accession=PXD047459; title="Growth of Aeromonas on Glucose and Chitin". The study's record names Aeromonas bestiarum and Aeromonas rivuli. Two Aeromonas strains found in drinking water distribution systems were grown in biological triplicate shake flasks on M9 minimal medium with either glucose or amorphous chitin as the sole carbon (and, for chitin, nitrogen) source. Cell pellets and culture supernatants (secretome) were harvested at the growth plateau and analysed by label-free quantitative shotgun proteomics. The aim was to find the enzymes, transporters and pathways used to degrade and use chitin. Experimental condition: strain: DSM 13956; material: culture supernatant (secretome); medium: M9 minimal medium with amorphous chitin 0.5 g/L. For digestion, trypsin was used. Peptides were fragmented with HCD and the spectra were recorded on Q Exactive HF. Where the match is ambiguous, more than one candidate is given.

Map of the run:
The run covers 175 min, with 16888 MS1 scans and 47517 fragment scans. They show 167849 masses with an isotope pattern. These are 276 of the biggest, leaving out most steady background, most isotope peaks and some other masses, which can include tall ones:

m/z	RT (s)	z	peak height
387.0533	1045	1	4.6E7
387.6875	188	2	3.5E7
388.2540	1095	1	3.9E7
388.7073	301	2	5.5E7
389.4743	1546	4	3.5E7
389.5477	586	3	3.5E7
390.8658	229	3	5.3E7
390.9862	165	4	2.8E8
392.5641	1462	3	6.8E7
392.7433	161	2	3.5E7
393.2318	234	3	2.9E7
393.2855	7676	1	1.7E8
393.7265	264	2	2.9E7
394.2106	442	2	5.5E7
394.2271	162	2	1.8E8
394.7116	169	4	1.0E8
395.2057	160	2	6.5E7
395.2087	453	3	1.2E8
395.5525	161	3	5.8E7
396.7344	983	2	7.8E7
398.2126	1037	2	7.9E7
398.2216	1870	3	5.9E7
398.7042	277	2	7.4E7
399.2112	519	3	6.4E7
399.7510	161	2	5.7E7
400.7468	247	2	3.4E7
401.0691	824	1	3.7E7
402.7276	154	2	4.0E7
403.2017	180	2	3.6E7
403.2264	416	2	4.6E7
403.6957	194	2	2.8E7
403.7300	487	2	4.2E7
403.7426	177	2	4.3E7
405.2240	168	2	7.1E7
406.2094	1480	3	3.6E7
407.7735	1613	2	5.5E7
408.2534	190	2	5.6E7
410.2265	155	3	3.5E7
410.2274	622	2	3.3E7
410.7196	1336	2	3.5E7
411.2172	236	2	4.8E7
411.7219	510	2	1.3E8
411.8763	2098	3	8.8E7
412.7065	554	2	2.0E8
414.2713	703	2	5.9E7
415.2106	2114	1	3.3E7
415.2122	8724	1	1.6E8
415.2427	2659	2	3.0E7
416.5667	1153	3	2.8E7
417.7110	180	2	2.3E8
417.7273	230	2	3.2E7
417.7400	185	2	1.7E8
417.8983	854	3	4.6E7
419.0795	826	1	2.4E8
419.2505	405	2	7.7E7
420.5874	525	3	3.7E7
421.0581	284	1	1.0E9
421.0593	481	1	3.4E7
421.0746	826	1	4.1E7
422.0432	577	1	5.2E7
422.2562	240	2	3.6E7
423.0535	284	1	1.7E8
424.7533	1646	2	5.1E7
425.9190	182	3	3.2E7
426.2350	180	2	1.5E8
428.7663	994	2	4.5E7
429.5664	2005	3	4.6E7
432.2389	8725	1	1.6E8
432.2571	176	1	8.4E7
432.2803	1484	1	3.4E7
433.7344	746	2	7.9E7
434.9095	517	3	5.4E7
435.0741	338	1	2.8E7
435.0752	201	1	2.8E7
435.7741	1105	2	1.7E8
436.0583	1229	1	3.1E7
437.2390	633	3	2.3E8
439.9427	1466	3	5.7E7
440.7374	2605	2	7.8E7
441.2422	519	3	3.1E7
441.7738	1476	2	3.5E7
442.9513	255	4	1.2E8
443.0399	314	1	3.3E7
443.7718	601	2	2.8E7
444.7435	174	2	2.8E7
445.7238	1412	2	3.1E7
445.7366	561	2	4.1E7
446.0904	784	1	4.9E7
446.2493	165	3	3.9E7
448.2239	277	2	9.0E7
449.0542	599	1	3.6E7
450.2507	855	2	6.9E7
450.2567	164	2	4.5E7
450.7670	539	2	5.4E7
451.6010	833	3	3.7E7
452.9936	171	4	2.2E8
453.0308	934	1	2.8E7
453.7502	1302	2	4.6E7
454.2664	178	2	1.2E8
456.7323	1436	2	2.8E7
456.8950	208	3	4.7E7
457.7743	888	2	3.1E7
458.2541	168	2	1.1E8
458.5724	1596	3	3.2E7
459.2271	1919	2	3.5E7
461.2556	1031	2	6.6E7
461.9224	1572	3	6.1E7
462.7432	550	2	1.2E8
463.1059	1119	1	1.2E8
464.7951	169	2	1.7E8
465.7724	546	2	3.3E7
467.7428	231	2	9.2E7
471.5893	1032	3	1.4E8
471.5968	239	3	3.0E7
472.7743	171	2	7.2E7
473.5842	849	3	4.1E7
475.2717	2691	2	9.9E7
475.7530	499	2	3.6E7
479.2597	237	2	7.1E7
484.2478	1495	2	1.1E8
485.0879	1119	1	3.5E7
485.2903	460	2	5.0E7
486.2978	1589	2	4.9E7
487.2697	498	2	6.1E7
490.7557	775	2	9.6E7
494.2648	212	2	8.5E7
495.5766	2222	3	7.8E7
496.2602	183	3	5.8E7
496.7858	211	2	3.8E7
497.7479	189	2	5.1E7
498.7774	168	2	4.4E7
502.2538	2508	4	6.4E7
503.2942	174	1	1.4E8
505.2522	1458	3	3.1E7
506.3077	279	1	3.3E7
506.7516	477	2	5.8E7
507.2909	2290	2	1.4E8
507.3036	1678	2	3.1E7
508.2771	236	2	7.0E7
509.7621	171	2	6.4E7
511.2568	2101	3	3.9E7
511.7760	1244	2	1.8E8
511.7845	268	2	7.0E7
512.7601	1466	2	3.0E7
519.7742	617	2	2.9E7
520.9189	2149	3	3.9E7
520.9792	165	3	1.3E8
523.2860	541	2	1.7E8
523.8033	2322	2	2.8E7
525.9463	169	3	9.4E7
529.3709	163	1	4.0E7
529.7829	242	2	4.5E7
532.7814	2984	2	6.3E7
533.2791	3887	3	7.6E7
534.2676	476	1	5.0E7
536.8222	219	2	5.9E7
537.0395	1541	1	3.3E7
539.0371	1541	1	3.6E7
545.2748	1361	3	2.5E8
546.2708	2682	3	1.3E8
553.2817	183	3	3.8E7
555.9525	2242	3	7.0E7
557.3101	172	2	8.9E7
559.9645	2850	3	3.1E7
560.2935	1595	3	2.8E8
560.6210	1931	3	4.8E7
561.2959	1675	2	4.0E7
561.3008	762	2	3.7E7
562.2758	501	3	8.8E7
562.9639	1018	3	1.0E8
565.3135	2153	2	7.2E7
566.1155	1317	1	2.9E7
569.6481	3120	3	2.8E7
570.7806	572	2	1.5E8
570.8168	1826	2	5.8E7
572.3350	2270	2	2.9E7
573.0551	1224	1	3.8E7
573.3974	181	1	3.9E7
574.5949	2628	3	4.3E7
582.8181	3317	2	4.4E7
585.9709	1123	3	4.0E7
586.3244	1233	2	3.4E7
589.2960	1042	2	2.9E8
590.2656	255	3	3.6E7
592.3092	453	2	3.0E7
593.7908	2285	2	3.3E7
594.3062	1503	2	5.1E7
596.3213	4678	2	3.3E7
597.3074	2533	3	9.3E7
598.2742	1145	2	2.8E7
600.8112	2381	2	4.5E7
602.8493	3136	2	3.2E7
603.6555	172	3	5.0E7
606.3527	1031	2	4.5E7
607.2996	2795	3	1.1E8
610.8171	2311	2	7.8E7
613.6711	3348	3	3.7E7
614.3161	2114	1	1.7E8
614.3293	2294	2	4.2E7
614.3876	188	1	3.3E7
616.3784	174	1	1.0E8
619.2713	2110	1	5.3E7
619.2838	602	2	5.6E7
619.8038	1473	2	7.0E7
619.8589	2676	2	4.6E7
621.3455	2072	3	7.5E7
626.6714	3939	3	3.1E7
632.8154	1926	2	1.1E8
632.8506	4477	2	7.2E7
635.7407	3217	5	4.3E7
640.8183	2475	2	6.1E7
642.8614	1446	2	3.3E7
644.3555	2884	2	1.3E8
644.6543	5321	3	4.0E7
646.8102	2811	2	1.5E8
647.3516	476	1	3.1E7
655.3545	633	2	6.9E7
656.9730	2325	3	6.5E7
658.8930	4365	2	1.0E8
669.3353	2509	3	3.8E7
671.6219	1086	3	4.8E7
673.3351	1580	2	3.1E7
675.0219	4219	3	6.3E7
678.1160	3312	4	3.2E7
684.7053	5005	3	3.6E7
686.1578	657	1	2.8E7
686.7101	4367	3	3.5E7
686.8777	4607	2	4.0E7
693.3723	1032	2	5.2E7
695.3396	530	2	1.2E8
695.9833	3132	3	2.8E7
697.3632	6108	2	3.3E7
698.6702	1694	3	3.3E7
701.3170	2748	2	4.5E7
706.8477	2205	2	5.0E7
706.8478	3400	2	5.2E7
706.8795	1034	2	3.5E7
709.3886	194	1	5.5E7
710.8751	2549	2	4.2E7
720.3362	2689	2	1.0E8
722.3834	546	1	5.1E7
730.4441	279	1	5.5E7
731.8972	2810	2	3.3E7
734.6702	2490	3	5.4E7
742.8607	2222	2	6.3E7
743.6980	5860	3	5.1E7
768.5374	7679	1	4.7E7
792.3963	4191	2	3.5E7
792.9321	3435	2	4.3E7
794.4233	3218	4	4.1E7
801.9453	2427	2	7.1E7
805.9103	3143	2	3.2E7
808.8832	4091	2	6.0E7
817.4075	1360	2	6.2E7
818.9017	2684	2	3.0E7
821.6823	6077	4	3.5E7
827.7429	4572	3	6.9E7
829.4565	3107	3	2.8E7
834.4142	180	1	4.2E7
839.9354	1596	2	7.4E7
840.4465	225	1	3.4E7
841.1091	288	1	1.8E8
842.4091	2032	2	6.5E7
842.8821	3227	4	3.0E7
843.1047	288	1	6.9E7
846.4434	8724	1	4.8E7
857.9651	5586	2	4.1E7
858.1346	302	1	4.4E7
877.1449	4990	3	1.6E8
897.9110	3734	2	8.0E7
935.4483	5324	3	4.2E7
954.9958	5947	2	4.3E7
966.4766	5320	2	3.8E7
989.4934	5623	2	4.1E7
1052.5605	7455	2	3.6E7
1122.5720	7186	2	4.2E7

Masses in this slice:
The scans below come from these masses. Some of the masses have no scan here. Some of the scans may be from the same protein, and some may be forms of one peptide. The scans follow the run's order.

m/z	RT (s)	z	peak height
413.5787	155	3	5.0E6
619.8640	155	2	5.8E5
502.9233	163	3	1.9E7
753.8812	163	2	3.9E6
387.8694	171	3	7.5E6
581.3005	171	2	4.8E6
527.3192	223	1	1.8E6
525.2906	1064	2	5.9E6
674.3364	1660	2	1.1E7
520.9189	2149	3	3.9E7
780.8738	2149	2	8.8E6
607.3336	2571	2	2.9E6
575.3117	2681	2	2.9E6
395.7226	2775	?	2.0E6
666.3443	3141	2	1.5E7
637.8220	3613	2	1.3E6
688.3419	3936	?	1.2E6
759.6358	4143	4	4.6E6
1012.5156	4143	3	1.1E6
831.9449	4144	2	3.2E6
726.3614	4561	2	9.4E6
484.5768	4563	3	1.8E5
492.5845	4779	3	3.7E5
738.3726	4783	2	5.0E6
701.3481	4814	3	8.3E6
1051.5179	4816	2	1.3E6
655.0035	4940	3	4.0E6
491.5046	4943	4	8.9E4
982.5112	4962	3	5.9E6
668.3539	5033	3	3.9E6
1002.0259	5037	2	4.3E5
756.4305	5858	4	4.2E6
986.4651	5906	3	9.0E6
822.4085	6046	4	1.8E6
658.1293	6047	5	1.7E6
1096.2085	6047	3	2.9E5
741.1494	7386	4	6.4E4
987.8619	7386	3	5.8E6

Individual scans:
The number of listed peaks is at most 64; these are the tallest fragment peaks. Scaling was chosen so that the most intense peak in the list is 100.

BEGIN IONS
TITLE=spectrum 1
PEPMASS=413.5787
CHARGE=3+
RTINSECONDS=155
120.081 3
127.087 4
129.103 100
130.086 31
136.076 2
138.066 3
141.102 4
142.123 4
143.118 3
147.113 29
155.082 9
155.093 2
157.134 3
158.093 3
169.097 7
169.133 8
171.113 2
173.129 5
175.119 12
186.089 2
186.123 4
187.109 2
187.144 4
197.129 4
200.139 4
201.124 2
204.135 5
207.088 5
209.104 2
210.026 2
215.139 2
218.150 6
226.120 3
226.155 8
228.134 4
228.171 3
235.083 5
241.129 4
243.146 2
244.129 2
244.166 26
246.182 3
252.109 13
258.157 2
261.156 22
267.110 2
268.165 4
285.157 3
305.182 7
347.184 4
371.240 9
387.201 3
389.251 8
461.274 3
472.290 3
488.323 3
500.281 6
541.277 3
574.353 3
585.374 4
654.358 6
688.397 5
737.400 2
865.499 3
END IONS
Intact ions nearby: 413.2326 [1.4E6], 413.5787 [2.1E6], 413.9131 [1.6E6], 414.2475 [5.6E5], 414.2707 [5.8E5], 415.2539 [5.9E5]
Labelled peaks: y1-H2O (129.103) | y1-NH3 (130.086) | y1 (147.113) | y3 (261.156) | b3 (371.240) | y4 (389.251) | b6 (654.358) | b4 (500.281) | y2 (204.135) | b3++ (186.123) | a2 (187.144) | b2-H2O (197.129) | y6 (585.374) | y5 (488.323) | a4 (472.290) | TRE internal (387.201) | y2-NH3 (187.109) | y3-H2O (243.146) | y3-NH3 (244.129) | b2 (215.139)
Proposed sequence: ITREPGPVKGGK
Confidence: 0.99
Protein: lactoylglutathione lyase (gloA, A0AAP4JDQ5, Aeromonas bestiarum)

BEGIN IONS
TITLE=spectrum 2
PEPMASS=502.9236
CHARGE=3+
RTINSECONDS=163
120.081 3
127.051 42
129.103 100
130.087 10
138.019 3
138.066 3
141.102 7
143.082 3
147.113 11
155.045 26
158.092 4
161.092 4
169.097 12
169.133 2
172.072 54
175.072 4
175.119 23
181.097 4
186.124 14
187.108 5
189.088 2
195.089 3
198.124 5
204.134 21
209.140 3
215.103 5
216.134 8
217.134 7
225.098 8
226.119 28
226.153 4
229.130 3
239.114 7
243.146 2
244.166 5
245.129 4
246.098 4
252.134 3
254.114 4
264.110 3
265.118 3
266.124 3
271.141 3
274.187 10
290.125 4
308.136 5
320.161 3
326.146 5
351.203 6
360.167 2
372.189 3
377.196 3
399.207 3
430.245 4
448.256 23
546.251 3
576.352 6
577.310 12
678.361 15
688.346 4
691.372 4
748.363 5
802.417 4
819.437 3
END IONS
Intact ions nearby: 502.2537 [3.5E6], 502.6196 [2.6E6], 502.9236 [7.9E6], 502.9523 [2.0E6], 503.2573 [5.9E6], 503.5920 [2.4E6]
Labelled peaks: y1-H2O (129.103) | b2 (172.072) | b2-NH3 (155.045) | y4 (448.256) | y2 (204.134) | y2-H2O (186.124) | y1 (147.113) | y1-NH3 (130.087) | y3 (351.203) | y5 (576.352) | y2-NH3 (187.108) | y4-H2O (430.245) | b3-NH3 (254.114) | y6 (691.372) | y7-NH3 (802.417) | y7 (819.437) | immonium F (120.081) | KQD internal (372.189) | b3 (271.141) | a3 (243.146)
Proposed sequence: GNVDSSKQDKPFGK
Confidence: 0.99
Protein: beta-N-acetylhexosaminidase (OB959_02565, A0AAW7HT26, Aeromonas bestiarum)

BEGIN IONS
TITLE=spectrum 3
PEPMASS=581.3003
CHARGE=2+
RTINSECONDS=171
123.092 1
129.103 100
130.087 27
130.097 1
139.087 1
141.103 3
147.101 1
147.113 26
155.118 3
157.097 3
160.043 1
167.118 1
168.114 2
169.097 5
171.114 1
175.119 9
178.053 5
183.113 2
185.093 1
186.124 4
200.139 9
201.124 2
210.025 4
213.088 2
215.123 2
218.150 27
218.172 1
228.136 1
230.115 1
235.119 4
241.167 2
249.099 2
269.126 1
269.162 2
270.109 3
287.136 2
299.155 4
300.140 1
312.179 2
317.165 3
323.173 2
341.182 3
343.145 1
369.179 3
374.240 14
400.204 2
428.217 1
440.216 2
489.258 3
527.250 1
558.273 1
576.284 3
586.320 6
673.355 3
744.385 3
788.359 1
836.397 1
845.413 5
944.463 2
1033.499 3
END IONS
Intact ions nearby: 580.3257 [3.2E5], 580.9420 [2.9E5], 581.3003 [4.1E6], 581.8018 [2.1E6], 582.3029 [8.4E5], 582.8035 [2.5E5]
Labelled peaks: y1-H2O (129.103) | y1-NH3 (130.087) | y2 (218.150) | y1 (147.113) | y4 (374.240) | y2-H2O (200.139) | y6 (586.320) | b2-NH3 (169.097) | b3-H2O (299.155) | b2 (186.124) | y11 (1033.499) | y7 (673.355) | GV internal (157.097) | y8 (744.385) | PDG internal (270.109) | b6 (576.284) | b3 (317.165) | b5 (489.258) | PDGV internal (369.179) | b2-H2O (168.114) | PD internal (213.088) | y2-NH3 (201.124) | b4-H2O (400.204) | b10 (944.463) | PDGVA internal (440.216) | VA internal (171.114) | b8 (788.359) | b6-H2O (558.273) | SP internal (185.093) | GVA internal (228.136) | b3-NH3 (300.140)
Proposed sequence: KGMTASPDGVAK
Confidence: 0.99
Protein: Thioredoxin peroxidase (OB935_02450, A0AAP4J953, Aeromonas bestiarum)

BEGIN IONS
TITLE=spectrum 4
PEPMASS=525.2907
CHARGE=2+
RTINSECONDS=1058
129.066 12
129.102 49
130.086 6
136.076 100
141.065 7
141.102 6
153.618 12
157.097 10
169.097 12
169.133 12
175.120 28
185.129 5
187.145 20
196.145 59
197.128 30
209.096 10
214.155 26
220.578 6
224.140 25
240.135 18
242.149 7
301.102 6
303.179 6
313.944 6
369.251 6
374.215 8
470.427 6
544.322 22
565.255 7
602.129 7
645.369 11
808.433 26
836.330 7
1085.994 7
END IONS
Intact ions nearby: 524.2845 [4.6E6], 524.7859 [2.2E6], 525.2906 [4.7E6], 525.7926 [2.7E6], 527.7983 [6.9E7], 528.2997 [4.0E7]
Labelled peaks: immonium Y (136.076) | y1 (175.120) | a2 (214.155) | y7 (808.433) | b2-H2O (224.140) | y5 (544.322) | y6 (645.369) | y3 (374.215) | b2 (242.149) | y2 (303.179) | LA internal (185.129)
Proposed sequence: QLYTGLAQR
Confidence: 0.99
Protein: Citrate synthase (OB935_14995, A0AAW7HZ53, Aeromonas bestiarum)

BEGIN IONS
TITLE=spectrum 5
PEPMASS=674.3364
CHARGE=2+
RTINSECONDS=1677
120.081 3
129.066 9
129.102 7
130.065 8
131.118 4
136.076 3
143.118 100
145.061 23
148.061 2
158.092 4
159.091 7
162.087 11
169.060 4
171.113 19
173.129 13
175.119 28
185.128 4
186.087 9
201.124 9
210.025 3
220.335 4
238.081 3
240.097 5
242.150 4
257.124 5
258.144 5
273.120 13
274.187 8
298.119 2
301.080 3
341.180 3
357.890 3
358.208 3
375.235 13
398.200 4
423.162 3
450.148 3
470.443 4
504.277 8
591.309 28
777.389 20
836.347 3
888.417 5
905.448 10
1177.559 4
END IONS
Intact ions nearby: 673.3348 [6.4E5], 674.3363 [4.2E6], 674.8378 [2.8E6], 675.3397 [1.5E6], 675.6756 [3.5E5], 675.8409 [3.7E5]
Labelled peaks: a2 (143.118) | y5 (591.309) | y1 (175.119) | SG internal (145.061) | y6 (777.389) | b2 (171.113) | SGQ internal (273.120) | y3 (375.235) | IS-CO internal (173.129) | y7 (905.448) | IS internal (201.124) | GQ internal (186.087) | y4 (504.277) | y2 (274.187) | immonium W (159.091) | y7-NH3 (888.417) | b3 (258.144) | QQ internal (257.124) | y1-NH3 (158.092) | y10 (1177.559) | y3-NH3 (358.208)
Proposed sequence: GISGQQWSETVR
Confidence: 0.99
Protein: beta-N-acetylhexosaminidase (OB959_02565, A0AAW7HT26, Aeromonas bestiarum)

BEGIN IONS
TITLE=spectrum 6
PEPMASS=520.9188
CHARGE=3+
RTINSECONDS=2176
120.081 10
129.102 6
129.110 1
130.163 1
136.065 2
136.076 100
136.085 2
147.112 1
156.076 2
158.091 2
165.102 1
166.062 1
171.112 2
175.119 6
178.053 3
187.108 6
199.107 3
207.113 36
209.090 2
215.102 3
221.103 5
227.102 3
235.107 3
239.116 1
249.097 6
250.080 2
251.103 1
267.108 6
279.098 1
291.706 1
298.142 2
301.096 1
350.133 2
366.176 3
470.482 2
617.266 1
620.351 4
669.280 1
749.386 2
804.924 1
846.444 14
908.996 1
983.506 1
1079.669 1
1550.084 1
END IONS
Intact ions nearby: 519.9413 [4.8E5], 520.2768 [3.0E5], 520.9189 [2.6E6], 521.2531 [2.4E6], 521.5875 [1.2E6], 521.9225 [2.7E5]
Labelled peaks: immonium Y (136.076) | a2 (207.113) | y8 (846.444) | immonium F (120.081) | y1 (175.119) | EH-H2O internal (249.097) | EH internal (267.108) | DV-CO internal (187.108) | y6 (620.351) | DV internal (215.102) | PE-CO internal (199.107) | VEH internal (366.176) | PE internal (227.102) | b2 (235.107) | PE-H2O internal (209.090) | VA internal (171.112) | b3 (350.133) | y1-NH3 (158.091) | PEA internal (298.142) | y7 (749.386) | YD-CO internal (251.103) | y9 (983.506) | YD internal (279.098) | EH-CO internal (239.116)
Proposed sequence: AYDVEHPEAGVAFR
Confidence: 0.99
Protein: Thioredoxin peroxidase (OB935_02450, A0AAP4J953, Aeromonas bestiarum)

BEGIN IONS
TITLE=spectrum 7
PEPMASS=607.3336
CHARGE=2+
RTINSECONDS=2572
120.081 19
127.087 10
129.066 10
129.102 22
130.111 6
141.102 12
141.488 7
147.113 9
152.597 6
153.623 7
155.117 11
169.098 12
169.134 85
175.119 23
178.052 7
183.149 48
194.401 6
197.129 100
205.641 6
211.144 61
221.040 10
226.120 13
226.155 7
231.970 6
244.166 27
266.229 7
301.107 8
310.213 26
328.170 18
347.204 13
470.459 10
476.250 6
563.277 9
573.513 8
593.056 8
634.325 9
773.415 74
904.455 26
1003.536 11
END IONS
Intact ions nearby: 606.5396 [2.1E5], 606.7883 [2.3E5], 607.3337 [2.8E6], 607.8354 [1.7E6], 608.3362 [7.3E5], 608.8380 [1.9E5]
Labelled peaks: y7 (773.415) | b2 (211.144) | a2 (183.149) | b3 (310.213) | y8 (904.455) | y1 (175.119) | PVM internal (328.170) | y3 (347.204) | y5 (563.277) | y4 (476.250)
Proposed sequence: LPVMPLSEATR
Confidence: 0.99
Protein: 4-hydroxy-tetrahydrodipicolinate synthase (dapA, A0AAW7IAQ4, Aeromonas bestiarum)

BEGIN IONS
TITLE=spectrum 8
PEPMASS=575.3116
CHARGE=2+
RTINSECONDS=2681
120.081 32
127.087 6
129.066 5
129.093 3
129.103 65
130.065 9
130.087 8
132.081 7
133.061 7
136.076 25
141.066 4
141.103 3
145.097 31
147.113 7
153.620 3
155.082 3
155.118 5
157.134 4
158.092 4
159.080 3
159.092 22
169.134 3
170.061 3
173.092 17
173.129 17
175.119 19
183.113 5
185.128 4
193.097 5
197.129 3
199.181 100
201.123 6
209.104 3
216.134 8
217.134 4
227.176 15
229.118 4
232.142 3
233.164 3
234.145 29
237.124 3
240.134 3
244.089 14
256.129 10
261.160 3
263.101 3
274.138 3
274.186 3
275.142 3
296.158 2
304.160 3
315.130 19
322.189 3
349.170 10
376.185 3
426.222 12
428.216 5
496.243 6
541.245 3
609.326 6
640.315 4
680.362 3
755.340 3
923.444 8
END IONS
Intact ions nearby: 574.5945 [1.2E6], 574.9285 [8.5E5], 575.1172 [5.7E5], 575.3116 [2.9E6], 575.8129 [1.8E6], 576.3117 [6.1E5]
Labelled peaks: a2 (199.181) | y1-H2O (129.103) | immonium F (120.081) | y2 (234.145) | DQA internal (315.130) | b2 (227.176) | y3 (349.170) | y2-H2O (216.134) | y1-NH3 (130.087) | y8 (923.444) | y1 (147.113) | y4 (496.243) | y5 (609.326) | IDQA internal (428.216) | y6 (680.362) | LFD internal (376.185) | y5-H2O++ (296.158)
Proposed sequence: LIDQALFDSK
Confidence: 0.99
Protein: Periplasmic chaperone PpiD (ppiD, A0AAW7I9C5, Aeromonas bestiarum)
Further peaks fit a co-eluting peptide: TATVWGMGYDVDHNR (3+), giving b2 (173.092) | y1 (175.119) | b3 (274.138) | y3 (426.222) | y4 (541.245) | y5 (640.315) | y6 (755.340)

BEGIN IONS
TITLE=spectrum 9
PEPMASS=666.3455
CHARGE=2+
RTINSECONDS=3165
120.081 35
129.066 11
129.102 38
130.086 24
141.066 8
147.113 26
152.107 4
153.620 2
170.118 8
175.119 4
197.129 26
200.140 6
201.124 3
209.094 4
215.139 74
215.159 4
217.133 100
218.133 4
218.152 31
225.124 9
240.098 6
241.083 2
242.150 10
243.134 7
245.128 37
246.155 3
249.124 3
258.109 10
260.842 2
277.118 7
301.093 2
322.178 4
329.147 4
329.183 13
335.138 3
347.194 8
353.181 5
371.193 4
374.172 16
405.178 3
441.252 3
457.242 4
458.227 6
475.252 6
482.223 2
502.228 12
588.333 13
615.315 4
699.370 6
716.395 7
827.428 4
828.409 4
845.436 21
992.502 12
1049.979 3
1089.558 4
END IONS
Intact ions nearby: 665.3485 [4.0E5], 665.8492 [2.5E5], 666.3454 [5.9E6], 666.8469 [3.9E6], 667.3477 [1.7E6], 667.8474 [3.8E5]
Labelled peaks: PF-CO internal (217.133) | a2 (215.139) | y1-H2O (129.102) | PF internal (245.128) | immonium F (120.081) | y2 (218.152) | y1 (147.113) | y1-NH3 (130.086) | y7 (845.436) | PFE internal (374.172) | y5 (588.333) | y3-H2O (329.183) | PFEQ internal (502.228) | y8 (992.502) | EQ internal (258.109) | QL internal (242.150) | b2-H2O (225.124) | y3 (347.194) | b2 (243.134) | y6 (716.395) | FE internal (277.118) | y2-H2O (200.140) | y4 (475.252) | EQ-H2O internal (240.098) | y6-NH3 (699.370) | y4-NH3 (458.227) | EQL-H2O internal (353.181) | y4-H2O (457.242) | QEA internal (329.147) | b3-H2O (322.178) | y7-H2O (827.428) | PFEQL internal (615.315) | EQL internal (371.193) | y7-NH3 (828.409) | y9 (1089.558) | FE-CO internal (249.124) | y2-NH3 (201.124) | FEQ internal (405.178)
Proposed sequence: ELPFEQLQEAK
Confidence: 0.99
Protein: DNA-binding protein (OB935_05905, A0AAP4JB89, Aeromonas bestiarum)

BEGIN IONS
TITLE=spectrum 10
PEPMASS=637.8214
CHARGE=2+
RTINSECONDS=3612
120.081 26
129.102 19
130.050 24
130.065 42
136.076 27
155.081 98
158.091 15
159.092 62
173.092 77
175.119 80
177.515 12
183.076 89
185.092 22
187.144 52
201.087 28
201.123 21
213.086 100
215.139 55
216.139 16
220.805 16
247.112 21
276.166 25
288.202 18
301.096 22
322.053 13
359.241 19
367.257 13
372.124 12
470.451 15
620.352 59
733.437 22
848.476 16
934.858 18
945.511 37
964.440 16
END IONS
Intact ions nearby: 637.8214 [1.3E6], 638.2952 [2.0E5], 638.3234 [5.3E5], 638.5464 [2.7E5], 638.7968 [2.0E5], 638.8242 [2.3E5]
Labelled peaks: PD internal (213.086) | b2-H2O (183.076) | y1 (175.119) | a2 (173.092) | y5 (620.352) | y8 (945.511) | b2 (201.087) | immonium F (120.081) | PD-CO internal (185.092) | y6 (733.437) | y3 (359.241) | y2 (288.202) | y1-NH3 (158.091)
Proposed sequence: EAEPDIFNAIR
Confidence: 0.99
Protein: Phosphoenolpyruvate carboxykinase (ATP) (pckA, A0AAP4N1Q5, Aeromonas bestiarum)

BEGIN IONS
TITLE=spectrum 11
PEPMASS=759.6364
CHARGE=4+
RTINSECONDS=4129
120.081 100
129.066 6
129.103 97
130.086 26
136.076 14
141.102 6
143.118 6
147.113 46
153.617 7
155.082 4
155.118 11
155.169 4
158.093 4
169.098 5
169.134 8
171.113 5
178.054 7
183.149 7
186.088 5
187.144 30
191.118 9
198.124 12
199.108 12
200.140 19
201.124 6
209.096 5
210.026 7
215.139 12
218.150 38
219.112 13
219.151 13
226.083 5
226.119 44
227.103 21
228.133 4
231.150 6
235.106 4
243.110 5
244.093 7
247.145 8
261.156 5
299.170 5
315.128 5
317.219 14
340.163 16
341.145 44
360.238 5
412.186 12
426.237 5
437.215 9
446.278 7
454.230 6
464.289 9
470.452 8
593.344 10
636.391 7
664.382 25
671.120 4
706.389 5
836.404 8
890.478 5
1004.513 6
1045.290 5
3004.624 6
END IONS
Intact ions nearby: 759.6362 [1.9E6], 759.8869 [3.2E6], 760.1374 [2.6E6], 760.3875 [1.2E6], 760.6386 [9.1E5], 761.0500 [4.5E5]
Labelled peaks: immonium F (120.081) | y1-H2O (129.103) | y1 (147.113) | PEN internal (341.145) | y2 (218.150) | y1-NH3 (130.086) | b6 (664.382) | y2-H2O (200.140) | PQN internal (340.163) | y3 (317.219) | y2 M+1 (219.151) | APEN internal (412.186) | b5 (593.344) | y4 (464.289) | FAFA internal (437.215) | a6 (636.391) | b4 (446.278) | PENL internal (454.230) | b9 (1004.513) | y2-NH3 (201.124) | GNA internal (243.110) | b8 (890.478) | y7 (706.389) | NAE internal (315.128)
Proposed sequence: KVFAFAPENLPQNAETSVDRDGNAFVAK
Confidence: 0.90
Protein: beta-N-acetylhexosaminidase (OB959_02565, A0AAW7HT26, Aeromonas bestiarum)

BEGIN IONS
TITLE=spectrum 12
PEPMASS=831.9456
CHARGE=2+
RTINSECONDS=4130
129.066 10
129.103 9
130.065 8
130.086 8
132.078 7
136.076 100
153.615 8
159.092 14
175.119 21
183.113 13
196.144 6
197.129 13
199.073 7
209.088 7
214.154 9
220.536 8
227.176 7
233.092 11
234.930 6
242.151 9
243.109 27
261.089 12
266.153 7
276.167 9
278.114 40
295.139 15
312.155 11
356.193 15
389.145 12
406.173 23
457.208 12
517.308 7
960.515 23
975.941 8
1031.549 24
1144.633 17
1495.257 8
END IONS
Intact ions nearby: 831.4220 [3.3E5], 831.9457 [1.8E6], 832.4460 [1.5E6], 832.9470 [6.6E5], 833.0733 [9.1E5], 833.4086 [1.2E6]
Labelled peaks: immonium Y (136.076) | b2 (278.114) | NQ internal (243.109) | y9 (1031.549) | y8 (960.515) | b3 (406.173) | y1 (175.119) | y10 (1144.633) | NQL internal (356.193) | b3-NH3 (389.145) | b2-NH3 (261.089) | QL-CO internal (214.154) | QL internal (242.151) | y2 (276.167) | y4 (517.308) | LL internal (227.176)
Proposed sequence: YNQLLASNIEQLTR
Confidence: 0.99
Protein: Phasin family protein (OB935_08195, A0AAW7I7A1, Aeromonas bestiarum)

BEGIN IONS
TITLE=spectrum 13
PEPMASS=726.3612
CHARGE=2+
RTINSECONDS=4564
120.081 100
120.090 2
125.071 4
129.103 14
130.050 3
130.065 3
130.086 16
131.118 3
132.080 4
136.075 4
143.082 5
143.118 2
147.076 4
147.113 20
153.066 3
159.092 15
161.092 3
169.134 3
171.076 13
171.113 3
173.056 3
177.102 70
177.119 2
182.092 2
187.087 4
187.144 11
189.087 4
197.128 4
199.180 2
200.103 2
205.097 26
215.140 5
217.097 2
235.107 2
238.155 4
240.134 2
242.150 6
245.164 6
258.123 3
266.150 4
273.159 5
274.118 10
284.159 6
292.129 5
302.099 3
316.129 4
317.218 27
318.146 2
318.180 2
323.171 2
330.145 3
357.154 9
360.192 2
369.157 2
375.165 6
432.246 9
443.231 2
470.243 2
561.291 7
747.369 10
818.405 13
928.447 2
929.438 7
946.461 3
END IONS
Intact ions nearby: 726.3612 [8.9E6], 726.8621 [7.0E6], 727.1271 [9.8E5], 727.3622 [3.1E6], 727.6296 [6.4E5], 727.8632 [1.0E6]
Labelled peaks: immonium F (120.081) | a2 (177.102) | y3 (317.218) | b2 (205.097) | y1 (147.113) | y1-NH3 (130.086) | immonium W (159.092) | y1-H2O (129.103) | ST-H2O internal (171.076) | y7 (818.405) | TL-CO internal (187.144) | b3-H2O (274.118) | y6 (747.369) | y4 (432.246) | y5 (561.291) | y8-NH3 (929.438) | LQ internal (242.150) | b4-H2O (375.165) | b3 (292.129) | TL internal (215.140) | WE internal (316.129) | ST internal (189.087) | TL-H2O internal (197.128) | b2-H2O (187.087) | y8 (946.461) | AW internal (258.123) | ST-CO internal (161.092) | EDG internal (302.099) | GL internal (171.113) | DG internal (173.056) | GL-CO internal (143.118) | FS internal (235.107) | QA internal (200.103) | FS-H2O internal (217.097) | y8-H2O (928.447)
Proposed sequence: GFSTLQAWEDGLK
Confidence: 0.99
Protein: beta-N-acetylhexosaminidase (OB959_02565, A0AAW7HT26, Aeromonas bestiarum)

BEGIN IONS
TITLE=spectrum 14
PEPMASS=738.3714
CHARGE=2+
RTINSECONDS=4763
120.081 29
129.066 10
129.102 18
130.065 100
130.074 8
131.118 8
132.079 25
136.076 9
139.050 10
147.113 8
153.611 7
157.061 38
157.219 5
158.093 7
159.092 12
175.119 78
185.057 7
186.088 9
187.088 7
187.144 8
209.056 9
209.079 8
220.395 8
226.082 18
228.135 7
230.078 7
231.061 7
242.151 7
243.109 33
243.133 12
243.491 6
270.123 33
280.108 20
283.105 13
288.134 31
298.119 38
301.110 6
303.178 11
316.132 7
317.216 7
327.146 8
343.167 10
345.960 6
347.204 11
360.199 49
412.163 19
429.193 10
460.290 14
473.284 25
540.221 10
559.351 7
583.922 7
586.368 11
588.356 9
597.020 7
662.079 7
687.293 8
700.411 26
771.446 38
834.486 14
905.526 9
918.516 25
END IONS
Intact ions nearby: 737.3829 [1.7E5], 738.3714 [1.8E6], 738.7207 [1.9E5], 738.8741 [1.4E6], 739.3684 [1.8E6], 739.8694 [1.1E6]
Labelled peaks: y1 (175.119) | y3 (360.199) | b2-H2O (298.119) | y7 (771.446) | NQ internal (243.109) | a2 (288.134) | immonium F (120.081) | y6 (700.411) | y8 (918.516) | y4 (473.284) | b3-H2O (412.163) | immonium W (159.092) | y5 (586.368) | y2 (303.178) | b4-H2O (540.221) | AN internal (186.088) | b5-H2O (687.293) | NL internal (228.135) | b2 (316.132) | y1-NH3 (158.093)
Proposed sequence: EWNQFANLLGQR
Confidence: 0.99
Protein: beta-N-acetylhexosaminidase (OB959_02565, A0AAW7HT26, Aeromonas bestiarum)

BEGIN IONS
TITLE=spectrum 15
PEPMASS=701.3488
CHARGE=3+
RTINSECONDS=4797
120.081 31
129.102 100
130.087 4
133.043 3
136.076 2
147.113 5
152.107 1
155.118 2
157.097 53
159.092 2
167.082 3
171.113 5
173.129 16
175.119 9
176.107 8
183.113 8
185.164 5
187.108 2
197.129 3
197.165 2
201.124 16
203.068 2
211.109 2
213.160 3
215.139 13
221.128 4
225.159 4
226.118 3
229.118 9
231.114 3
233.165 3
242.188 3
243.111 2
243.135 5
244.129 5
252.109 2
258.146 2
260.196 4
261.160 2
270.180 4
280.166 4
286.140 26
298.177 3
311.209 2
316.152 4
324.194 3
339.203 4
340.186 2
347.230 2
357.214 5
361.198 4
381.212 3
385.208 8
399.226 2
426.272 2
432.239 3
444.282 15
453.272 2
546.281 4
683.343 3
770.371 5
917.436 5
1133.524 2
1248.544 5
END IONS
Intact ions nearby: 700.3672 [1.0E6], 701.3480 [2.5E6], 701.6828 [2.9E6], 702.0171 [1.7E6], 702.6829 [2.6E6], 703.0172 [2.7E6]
Labelled peaks: a2 (129.102) | b2 (157.097) | immonium F (120.081) | b3 (286.140) | SI-CO internal (173.129) | SI internal (201.124) | y1 (175.119) | VE internal (229.118) | b4 (385.208) | SI-H2O internal (183.113) | VI-CO internal (185.164) | a4 (357.214) | y7 (917.436) | IG internal (171.113) | y6 (770.371) | GVS internal (244.129) | y10 (1248.544) | VIG internal (270.180) | SID internal (316.152) | y4 (546.281) | y2 (361.198) | GVS-H2O internal (226.118) | VI internal (213.160) | y5 (683.343) | y3 (432.239) | VE-H2O internal (211.109) | y9 (1133.524) | immonium W (159.092) | VS internal (187.108) | DS internal (203.068) | HN internal (252.109) | a3 (258.146) | EVIG internal (399.226)
Proposed sequence: GVEVIGVSIDSEFSHNAWR
Confidence: 0.99
Protein: Thioredoxin peroxidase (OB935_02450, A0AAP4J953, Aeromonas bestiarum)

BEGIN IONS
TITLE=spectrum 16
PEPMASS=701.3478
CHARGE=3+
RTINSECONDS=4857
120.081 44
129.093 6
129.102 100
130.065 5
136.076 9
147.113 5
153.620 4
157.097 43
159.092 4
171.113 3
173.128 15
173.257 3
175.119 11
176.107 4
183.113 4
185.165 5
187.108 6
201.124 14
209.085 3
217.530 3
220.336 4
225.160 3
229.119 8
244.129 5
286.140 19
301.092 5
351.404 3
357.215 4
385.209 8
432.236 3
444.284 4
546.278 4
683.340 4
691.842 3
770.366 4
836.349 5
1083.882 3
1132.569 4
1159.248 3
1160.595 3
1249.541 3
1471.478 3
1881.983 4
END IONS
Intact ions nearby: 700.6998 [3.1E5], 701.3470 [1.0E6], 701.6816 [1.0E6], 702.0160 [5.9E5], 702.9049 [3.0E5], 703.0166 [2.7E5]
The same precursor as scan 15. Shared peaks include that scan's b2, b3, b4, y1, y3, y4, y5 and y6.
Labelled peaks: a2 (129.102) | immonium F (120.081) | b2 (157.097) | b3 (286.140) | SI-CO internal (173.128) | SI internal (201.124) | y1 (175.119) | VE internal (229.119) | b4 (385.209) | VS internal (187.108) | GVS internal (244.129) | a4 (357.215) | SI-H2O internal (183.113) | y6 (770.366) | y5 (683.340) | y4 (546.278) | immonium W (159.092) | IG internal (171.113) | y3 (432.236)
Proposed sequence: GVEVIGVSIDSEFSHNAWR
Confidence: 0.90
Protein: Thioredoxin peroxidase (OB935_02450, A0AAP4J953, Aeromonas bestiarum)

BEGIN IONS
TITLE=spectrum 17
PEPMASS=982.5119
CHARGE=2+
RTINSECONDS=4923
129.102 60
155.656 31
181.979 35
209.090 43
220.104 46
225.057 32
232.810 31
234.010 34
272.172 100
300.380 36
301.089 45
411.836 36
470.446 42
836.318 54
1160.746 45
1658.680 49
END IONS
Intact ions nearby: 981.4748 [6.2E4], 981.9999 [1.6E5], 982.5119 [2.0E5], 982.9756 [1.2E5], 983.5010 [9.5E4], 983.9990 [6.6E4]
Labelled peaks: y2 (272.172)
Proposed sequence: KLSEFTEMLQQAGIDPR picked at isotope +1
Confidence: 0.50
Not ruled out: none of these - 0.50
Protein: DNA-binding protein (OB935_05905, A0AAP4JB89, Aeromonas bestiarum), if the peptide is right

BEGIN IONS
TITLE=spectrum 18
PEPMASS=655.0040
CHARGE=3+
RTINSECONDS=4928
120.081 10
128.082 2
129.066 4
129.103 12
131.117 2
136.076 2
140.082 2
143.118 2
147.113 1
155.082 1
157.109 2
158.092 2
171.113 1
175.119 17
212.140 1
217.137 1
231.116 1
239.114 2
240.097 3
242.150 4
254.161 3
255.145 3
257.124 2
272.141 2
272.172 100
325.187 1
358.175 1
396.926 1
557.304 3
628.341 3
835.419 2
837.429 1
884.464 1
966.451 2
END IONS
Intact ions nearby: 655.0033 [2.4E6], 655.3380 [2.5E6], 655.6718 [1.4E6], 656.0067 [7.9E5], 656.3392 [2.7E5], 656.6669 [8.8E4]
Labelled peaks: y2 (272.172) | y1 (175.119) | immonium F (120.081) | AG internal (129.066) | LQ internal (242.150) | y6 (628.341) | y2-NH3 (255.145) | y2-H2O (254.161) | y5 (557.304) | QQ internal (257.124) | b7 (835.419) | y1-NH3 (158.092) | y1-H2O (157.109) | b8 (966.451) | GI-CO internal (143.118) | y8 (884.464) | GI internal (171.113)
Proposed sequence: KLSEFTEMLQQAGIDPR
Confidence: 0.90
Protein: DNA-binding protein (OB935_05905, A0AAP4JB89, Aeromonas bestiarum)

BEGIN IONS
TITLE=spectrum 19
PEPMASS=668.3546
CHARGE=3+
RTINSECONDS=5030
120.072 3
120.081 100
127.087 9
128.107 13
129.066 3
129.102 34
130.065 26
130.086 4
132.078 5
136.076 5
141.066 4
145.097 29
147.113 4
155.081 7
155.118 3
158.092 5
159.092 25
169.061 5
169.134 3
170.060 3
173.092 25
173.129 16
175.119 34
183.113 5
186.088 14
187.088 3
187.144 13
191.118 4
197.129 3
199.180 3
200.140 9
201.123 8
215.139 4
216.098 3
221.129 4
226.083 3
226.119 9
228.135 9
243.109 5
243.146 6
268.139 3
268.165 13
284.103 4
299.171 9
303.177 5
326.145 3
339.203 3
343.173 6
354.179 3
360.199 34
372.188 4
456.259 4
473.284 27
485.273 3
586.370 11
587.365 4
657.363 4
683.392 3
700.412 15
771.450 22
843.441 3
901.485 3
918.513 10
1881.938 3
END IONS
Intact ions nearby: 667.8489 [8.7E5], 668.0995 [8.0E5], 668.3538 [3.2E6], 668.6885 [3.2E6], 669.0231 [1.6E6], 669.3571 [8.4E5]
Compared with scan 14, the neutral mass is about 527.31 Da heavier. Shared peaks include scan 14's y1, y2, y3, y4, y5, y6, y7 and y8. Shifted by that mass: scan 14's b2 to 843.441 (b7 here).
Labelled peaks: immonium F (120.081) | y3 (360.199) | y1 (175.119) | a2 (145.097) | y4 (473.284) | immonium W (159.092) | b2 (173.092) | y7 (771.450) | y6 (700.412) | AN internal (186.088) | b3-H2O (268.165) | TL-CO internal (187.144) | y5 (586.370) | y8 (918.513) | LN internal (228.135) | LN-CO internal (200.140) | ANL internal (299.171) | b2-H2O (155.081) | y3-NH3 (343.173) | NK internal (243.146) | NQ internal (243.109) | y1-NH3 (158.092) | y2 (303.177) | y4-NH3 (456.259) | b6 (657.363) | NKE internal (372.188) | TL internal (215.139) | y6-NH3 (683.392) | b7 (843.441) | LNKE internal (485.273) | TL-H2O internal (197.129) | NKE-H2O internal (354.179) | y8-NH3 (901.485)
Proposed sequence: ATLNKEWNQFANLLGQR
Confidence: 0.99
Protein: beta-N-acetylhexosaminidase (OB959_02565, A0AAW7HT26, Aeromonas bestiarum)

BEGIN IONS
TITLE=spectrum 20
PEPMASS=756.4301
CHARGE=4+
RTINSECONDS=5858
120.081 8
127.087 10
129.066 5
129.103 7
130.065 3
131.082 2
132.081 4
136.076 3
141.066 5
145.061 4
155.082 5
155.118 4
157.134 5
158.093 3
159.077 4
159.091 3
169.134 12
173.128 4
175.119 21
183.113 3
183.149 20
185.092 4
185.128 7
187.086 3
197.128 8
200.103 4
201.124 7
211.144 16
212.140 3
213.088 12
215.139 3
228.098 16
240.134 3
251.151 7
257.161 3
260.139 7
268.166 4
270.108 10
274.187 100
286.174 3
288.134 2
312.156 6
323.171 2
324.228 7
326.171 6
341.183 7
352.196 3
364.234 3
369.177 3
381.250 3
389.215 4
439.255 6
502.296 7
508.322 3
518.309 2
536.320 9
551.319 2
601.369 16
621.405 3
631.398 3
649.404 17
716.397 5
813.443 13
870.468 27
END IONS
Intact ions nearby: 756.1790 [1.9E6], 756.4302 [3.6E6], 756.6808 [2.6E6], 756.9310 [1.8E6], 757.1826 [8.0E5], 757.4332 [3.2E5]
Labelled peaks: y2 (274.187) | y8 (870.468) | y1 (175.119) | LP-CO internal (183.149) | b6 (649.404) | LP internal (211.144) | y5 (601.369) | y7 (813.443) | DP internal (213.088) | PV-CO internal (169.134) | PG-CO internal (127.087) | GPD internal (270.108) | b5 (536.320) | PV internal (197.128) | y4 (502.296) | KDP internal (341.183) | LH internal (251.151) | LS internal (201.124) | b2 (185.128) | LPI internal (324.228) | PVE internal (326.171) | DPV internal (312.156) | PVEL internal (439.255) | PG internal (155.082) | y6 (716.397) | a2 (157.134) | GT-H2O internal (141.066) | LS-CO internal (173.128) | y3 (389.215) | b3-H2O (268.166) | SG internal (145.061) | GT internal (159.077) | DP-CO internal (185.092) | LS-H2O internal (183.113) | LHL internal (364.234) | y1-NH3 (158.093) | y2-NH3 (257.161) | b3 (286.174) | b6-H2O (631.398) | a5 (508.322) | b4-H2O (381.250) | TL internal (215.139) | TLH internal (352.196) | VGPD internal (369.177) | a6 (621.405) | GT-CO internal (131.082) | b5-H2O (518.309)
Proposed sequence: IATLHLPGKDPVELPILSGTVGPDVIDVR picked at isotope +1
Confidence: 0.90
Protein: Citrate synthase (OB935_14995, A0AAW7HZ53, Aeromonas bestiarum)

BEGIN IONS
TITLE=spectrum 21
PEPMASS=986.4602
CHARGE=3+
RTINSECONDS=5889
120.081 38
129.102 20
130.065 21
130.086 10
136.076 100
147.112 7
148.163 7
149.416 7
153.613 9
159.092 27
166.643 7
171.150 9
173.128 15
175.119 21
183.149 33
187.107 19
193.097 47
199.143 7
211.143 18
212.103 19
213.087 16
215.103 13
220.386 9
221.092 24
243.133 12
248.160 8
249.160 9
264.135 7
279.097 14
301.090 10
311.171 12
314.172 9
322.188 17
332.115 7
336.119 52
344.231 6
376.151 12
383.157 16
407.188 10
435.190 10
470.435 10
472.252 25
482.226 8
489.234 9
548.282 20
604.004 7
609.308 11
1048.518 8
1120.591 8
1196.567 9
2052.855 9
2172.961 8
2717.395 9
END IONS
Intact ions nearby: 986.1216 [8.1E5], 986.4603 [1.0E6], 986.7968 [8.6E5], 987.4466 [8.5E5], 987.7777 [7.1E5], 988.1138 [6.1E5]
Labelled peaks: immonium Y (136.076) | b3 (336.119) | a2 (193.097) | immonium F (120.081) | y4 (472.252) | b2 (221.092) | y1 (175.119) | PDY internal (376.151) | y5 (609.308) | b4 (435.190) | DVV internal (314.172) | PDYL internal (489.234) | y9 (1048.518)
Proposed sequence: GYDVVLSN[Deamidated]PDYLYFDFPNEVHPAER
Confidence: 0.45
Not ruled out: GYDVVLSNPDYLYFDFPN[Deamidated]EVHPAER - 0.30; GYDVVLSNPDYLYFDFPNEVHPAER picked at isotope +1 - 0.15
A deamidated peptide is hard to tell from a heavier isotope of the unmodified one.
Protein: beta-N-acetylhexosaminidase (OB959_02565, A0AAW7HT26, Aeromonas bestiarum)

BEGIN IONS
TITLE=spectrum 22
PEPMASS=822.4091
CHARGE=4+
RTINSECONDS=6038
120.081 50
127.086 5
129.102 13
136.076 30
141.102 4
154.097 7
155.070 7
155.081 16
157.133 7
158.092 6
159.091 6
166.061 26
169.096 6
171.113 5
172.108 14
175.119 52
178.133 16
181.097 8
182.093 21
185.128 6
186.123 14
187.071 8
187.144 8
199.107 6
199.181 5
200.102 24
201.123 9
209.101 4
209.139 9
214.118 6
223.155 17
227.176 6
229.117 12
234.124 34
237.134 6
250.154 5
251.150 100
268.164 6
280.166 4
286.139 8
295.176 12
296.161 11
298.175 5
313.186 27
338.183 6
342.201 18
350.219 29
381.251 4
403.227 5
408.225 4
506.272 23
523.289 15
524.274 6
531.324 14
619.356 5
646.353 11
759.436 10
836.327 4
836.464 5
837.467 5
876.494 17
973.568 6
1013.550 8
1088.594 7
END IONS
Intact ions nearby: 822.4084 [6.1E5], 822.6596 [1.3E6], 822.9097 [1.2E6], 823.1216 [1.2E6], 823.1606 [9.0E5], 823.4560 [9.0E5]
Labelled peaks: b2 (251.150) | y1 (175.119) | immonium F (120.081) | immonium Y (136.076) | b3 (350.219) | LLD internal (342.201) | a2 (223.155) | y4 (531.324) | y5 (646.353) | y6 (759.436) | GEV internal (286.139) | y9 (1088.594) | y8 (973.568) | y1-NH3 (158.092) | y3 (403.227)
Proposed sequence: LHVSGGEVFANSQHADMYAAIDTLLDKLDR
Confidence: 0.90
Protein: Ribosome hibernation promoting factor (hpf, A0AAP4JEB7, Aeromonas bestiarum)

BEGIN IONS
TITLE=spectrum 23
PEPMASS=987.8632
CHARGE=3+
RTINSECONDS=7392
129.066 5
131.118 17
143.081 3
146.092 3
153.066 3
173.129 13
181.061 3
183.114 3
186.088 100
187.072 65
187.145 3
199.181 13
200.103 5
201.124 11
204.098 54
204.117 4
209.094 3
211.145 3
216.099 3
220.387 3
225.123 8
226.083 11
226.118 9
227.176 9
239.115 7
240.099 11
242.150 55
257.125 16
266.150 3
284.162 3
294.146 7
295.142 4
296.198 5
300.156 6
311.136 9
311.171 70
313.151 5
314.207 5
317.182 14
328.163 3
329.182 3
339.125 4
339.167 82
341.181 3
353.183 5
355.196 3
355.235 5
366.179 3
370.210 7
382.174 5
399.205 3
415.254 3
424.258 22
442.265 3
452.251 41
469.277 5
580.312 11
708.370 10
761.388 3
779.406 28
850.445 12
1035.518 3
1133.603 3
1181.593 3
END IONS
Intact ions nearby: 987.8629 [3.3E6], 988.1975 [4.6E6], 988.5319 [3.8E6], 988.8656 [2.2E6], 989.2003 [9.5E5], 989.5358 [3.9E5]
Labelled peaks: y2-H2O (186.088) | b3 (339.167) | a3 (311.171) | y2-NH3 (187.072) | LQ internal (242.150) | y2 (204.098) | b4 (452.251) | b7 (779.406) | a4 (424.258) | QQ internal (257.125) | y3 (317.182) | IL-CO internal (199.181) | LS-CO internal (173.129) | b8 (850.445) | b5 (580.312) | b2 (226.083) | LS internal (201.124) | b6 (708.370) | PQ internal (226.118) | IL internal (227.176) | LQQ internal (370.210) | y3-NH3 (300.156) | ILQ internal (355.235) | ILS-H2O internal (296.198) | QA internal (200.103) | NILQ internal (469.277) | ILS internal (314.207) | PQS internal (313.151) | PQS-H2O internal (295.142) | QQA internal (328.163) | LS-H2O internal (183.114) | ILSQ internal (442.265) | LSQ internal (329.182) | b11-H2O (1133.603) | AA internal (143.081) | STIL internal (415.254) | SQ internal (216.099)
Proposed sequence: [Gln->pyro-Glu]-QNILQQAASTILSQANQRPQSALSLLQG
Confidence: 0.90
Protein: Flagellin (flaA, A0AAW7HSB5, Aeromonas bestiarum)

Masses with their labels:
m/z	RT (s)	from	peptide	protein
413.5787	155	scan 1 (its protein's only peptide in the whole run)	ITREPGPVKGGK	gloA (rests on one peptide)
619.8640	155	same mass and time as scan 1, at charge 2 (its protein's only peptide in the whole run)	ITREPGPVKGGK	gloA (rests on one peptide)
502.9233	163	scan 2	GNVDSSKQDKPFGK	beta-N-acetylhexosaminidase (A0AAW7HT26)
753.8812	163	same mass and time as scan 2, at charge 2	GNVDSSKQDKPFGK	beta-N-acetylhexosaminidase (A0AAW7HT26)
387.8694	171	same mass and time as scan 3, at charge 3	KGMTASPDGVAK	Thioredoxin peroxidase (A0AAP4J953)
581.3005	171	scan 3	KGMTASPDGVAK	Thioredoxin peroxidase (A0AAP4J953)
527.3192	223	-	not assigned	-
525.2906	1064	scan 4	QLYTGLAQR	Citrate synthase (A0AAW7HZ53)
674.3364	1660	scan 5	GISGQQWSETVR	beta-N-acetylhexosaminidase (A0AAW7HT26)
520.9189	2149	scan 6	AYDVEHPEAGVAFR	Thioredoxin peroxidase (A0AAP4J953)
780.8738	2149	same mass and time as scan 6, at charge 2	AYDVEHPEAGVAFR	Thioredoxin peroxidase (A0AAP4J953)
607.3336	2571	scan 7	LPVMPLSEATR	dapA
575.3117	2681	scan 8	LIDQALFDSK	ppiD
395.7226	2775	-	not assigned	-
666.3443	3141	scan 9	ELPFEQLQEAK	DNA-binding protein (A0AAP4JB89)
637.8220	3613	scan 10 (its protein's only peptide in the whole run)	EAEPDIFNAIR	pckA (rests on one peptide)
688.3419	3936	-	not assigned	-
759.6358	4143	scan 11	KVFAFAPENLPQNAETSVDRDGNAFVAK	beta-N-acetylhexosaminidase (A0AAW7HT26)
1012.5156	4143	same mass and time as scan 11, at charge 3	KVFAFAPENLPQNAETSVDRDGNAFVAK	beta-N-acetylhexosaminidase (A0AAW7HT26)
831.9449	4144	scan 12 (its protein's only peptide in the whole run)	YNQLLASNIEQLTR	Phasin family protein (A0AAW7I7A1) (rests on one peptide)
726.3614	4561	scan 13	GFSTLQAWEDGLK	beta-N-acetylhexosaminidase (A0AAW7HT26)
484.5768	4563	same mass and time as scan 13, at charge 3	GFSTLQAWEDGLK	beta-N-acetylhexosaminidase (A0AAW7HT26)
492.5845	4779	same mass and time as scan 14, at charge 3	EWNQFANLLGQR	beta-N-acetylhexosaminidase (A0AAW7HT26)
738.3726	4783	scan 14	EWNQFANLLGQR	beta-N-acetylhexosaminidase (A0AAW7HT26)
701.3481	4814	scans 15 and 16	GVEVIGVSIDSEFSHNAWR	Thioredoxin peroxidase (A0AAP4J953)
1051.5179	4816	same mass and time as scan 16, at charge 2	GVEVIGVSIDSEFSHNAWR	Thioredoxin peroxidase (A0AAP4J953)
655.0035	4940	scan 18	KLSEFTEMLQQAGIDPR	DNA-binding protein (A0AAP4JB89)
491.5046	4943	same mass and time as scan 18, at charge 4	KLSEFTEMLQQAGIDPR	DNA-binding protein (A0AAP4JB89)
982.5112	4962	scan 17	KLSEFTEMLQQAGIDPR picked at isotope +1 (uncertain)	DNA-binding protein (A0AAP4JB89), if the peptide is right
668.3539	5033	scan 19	ATLNKEWNQFANLLGQR	beta-N-acetylhexosaminidase (A0AAW7HT26)
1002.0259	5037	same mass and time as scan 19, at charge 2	ATLNKEWNQFANLLGQR	beta-N-acetylhexosaminidase (A0AAW7HT26)
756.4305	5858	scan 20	IATLHLPGKDPVELPILSGTVGPDVIDVR picked at isotope +1	Citrate synthase (A0AAW7HZ53)
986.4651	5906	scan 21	GYDVVLSN[Deamidated]PDYLYFDFPNEVHPAER (uncertain)	beta-N-acetylhexosaminidase (A0AAW7HT26)
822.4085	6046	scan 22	LHVSGGEVFANSQHADMYAAIDTLLDKLDR	hpf
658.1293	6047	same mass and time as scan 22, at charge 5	LHVSGGEVFANSQHADMYAAIDTLLDKLDR	hpf
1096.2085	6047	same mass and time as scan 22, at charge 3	LHVSGGEVFANSQHADMYAAIDTLLDKLDR	hpf
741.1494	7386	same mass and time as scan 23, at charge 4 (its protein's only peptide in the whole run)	[Gln->pyro-Glu]-QNILQQAASTILSQANQRPQSALSLLQG	flaA (rests on one peptide)
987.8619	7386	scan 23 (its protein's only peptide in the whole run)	[Gln->pyro-Glu]-QNILQQAASTILSQANQRPQSALSLLQG	flaA (rests on one peptide)

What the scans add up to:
- Scans 2, 5, 11, 13, 14, 19 and 21: 7 peptides of beta-N-acetylhexosaminidase (OB959_02565, A0AAW7HT26, Aeromonas bestiarum). These scans cover residues 564-577, 612-624, 660-684, 697-724, 734-745 and 791-807 of its 887 residues.
- Scans 3, 6, 15 and 16: 3 peptides of Thioredoxin peroxidase (OB935_02450, A0AAP4J953, Aeromonas bestiarum). These scans cover residues 68-86, 113-126 and 180-191 of its 200 residues.
- Scans 4 and 20: 2 peptides of Citrate synthase (OB935_14995, A0AAW7HZ53, Aeromonas bestiarum). These scans cover residues 5-33 and 412-420 of its 428 residues.
- Scans 9 and 18: 2 peptides of DNA-binding protein (OB935_05905, A0AAP4JB89, Aeromonas bestiarum). These scans cover residues 20-30 and 57-73 of its 136 residues. Scan 17 may belong here too.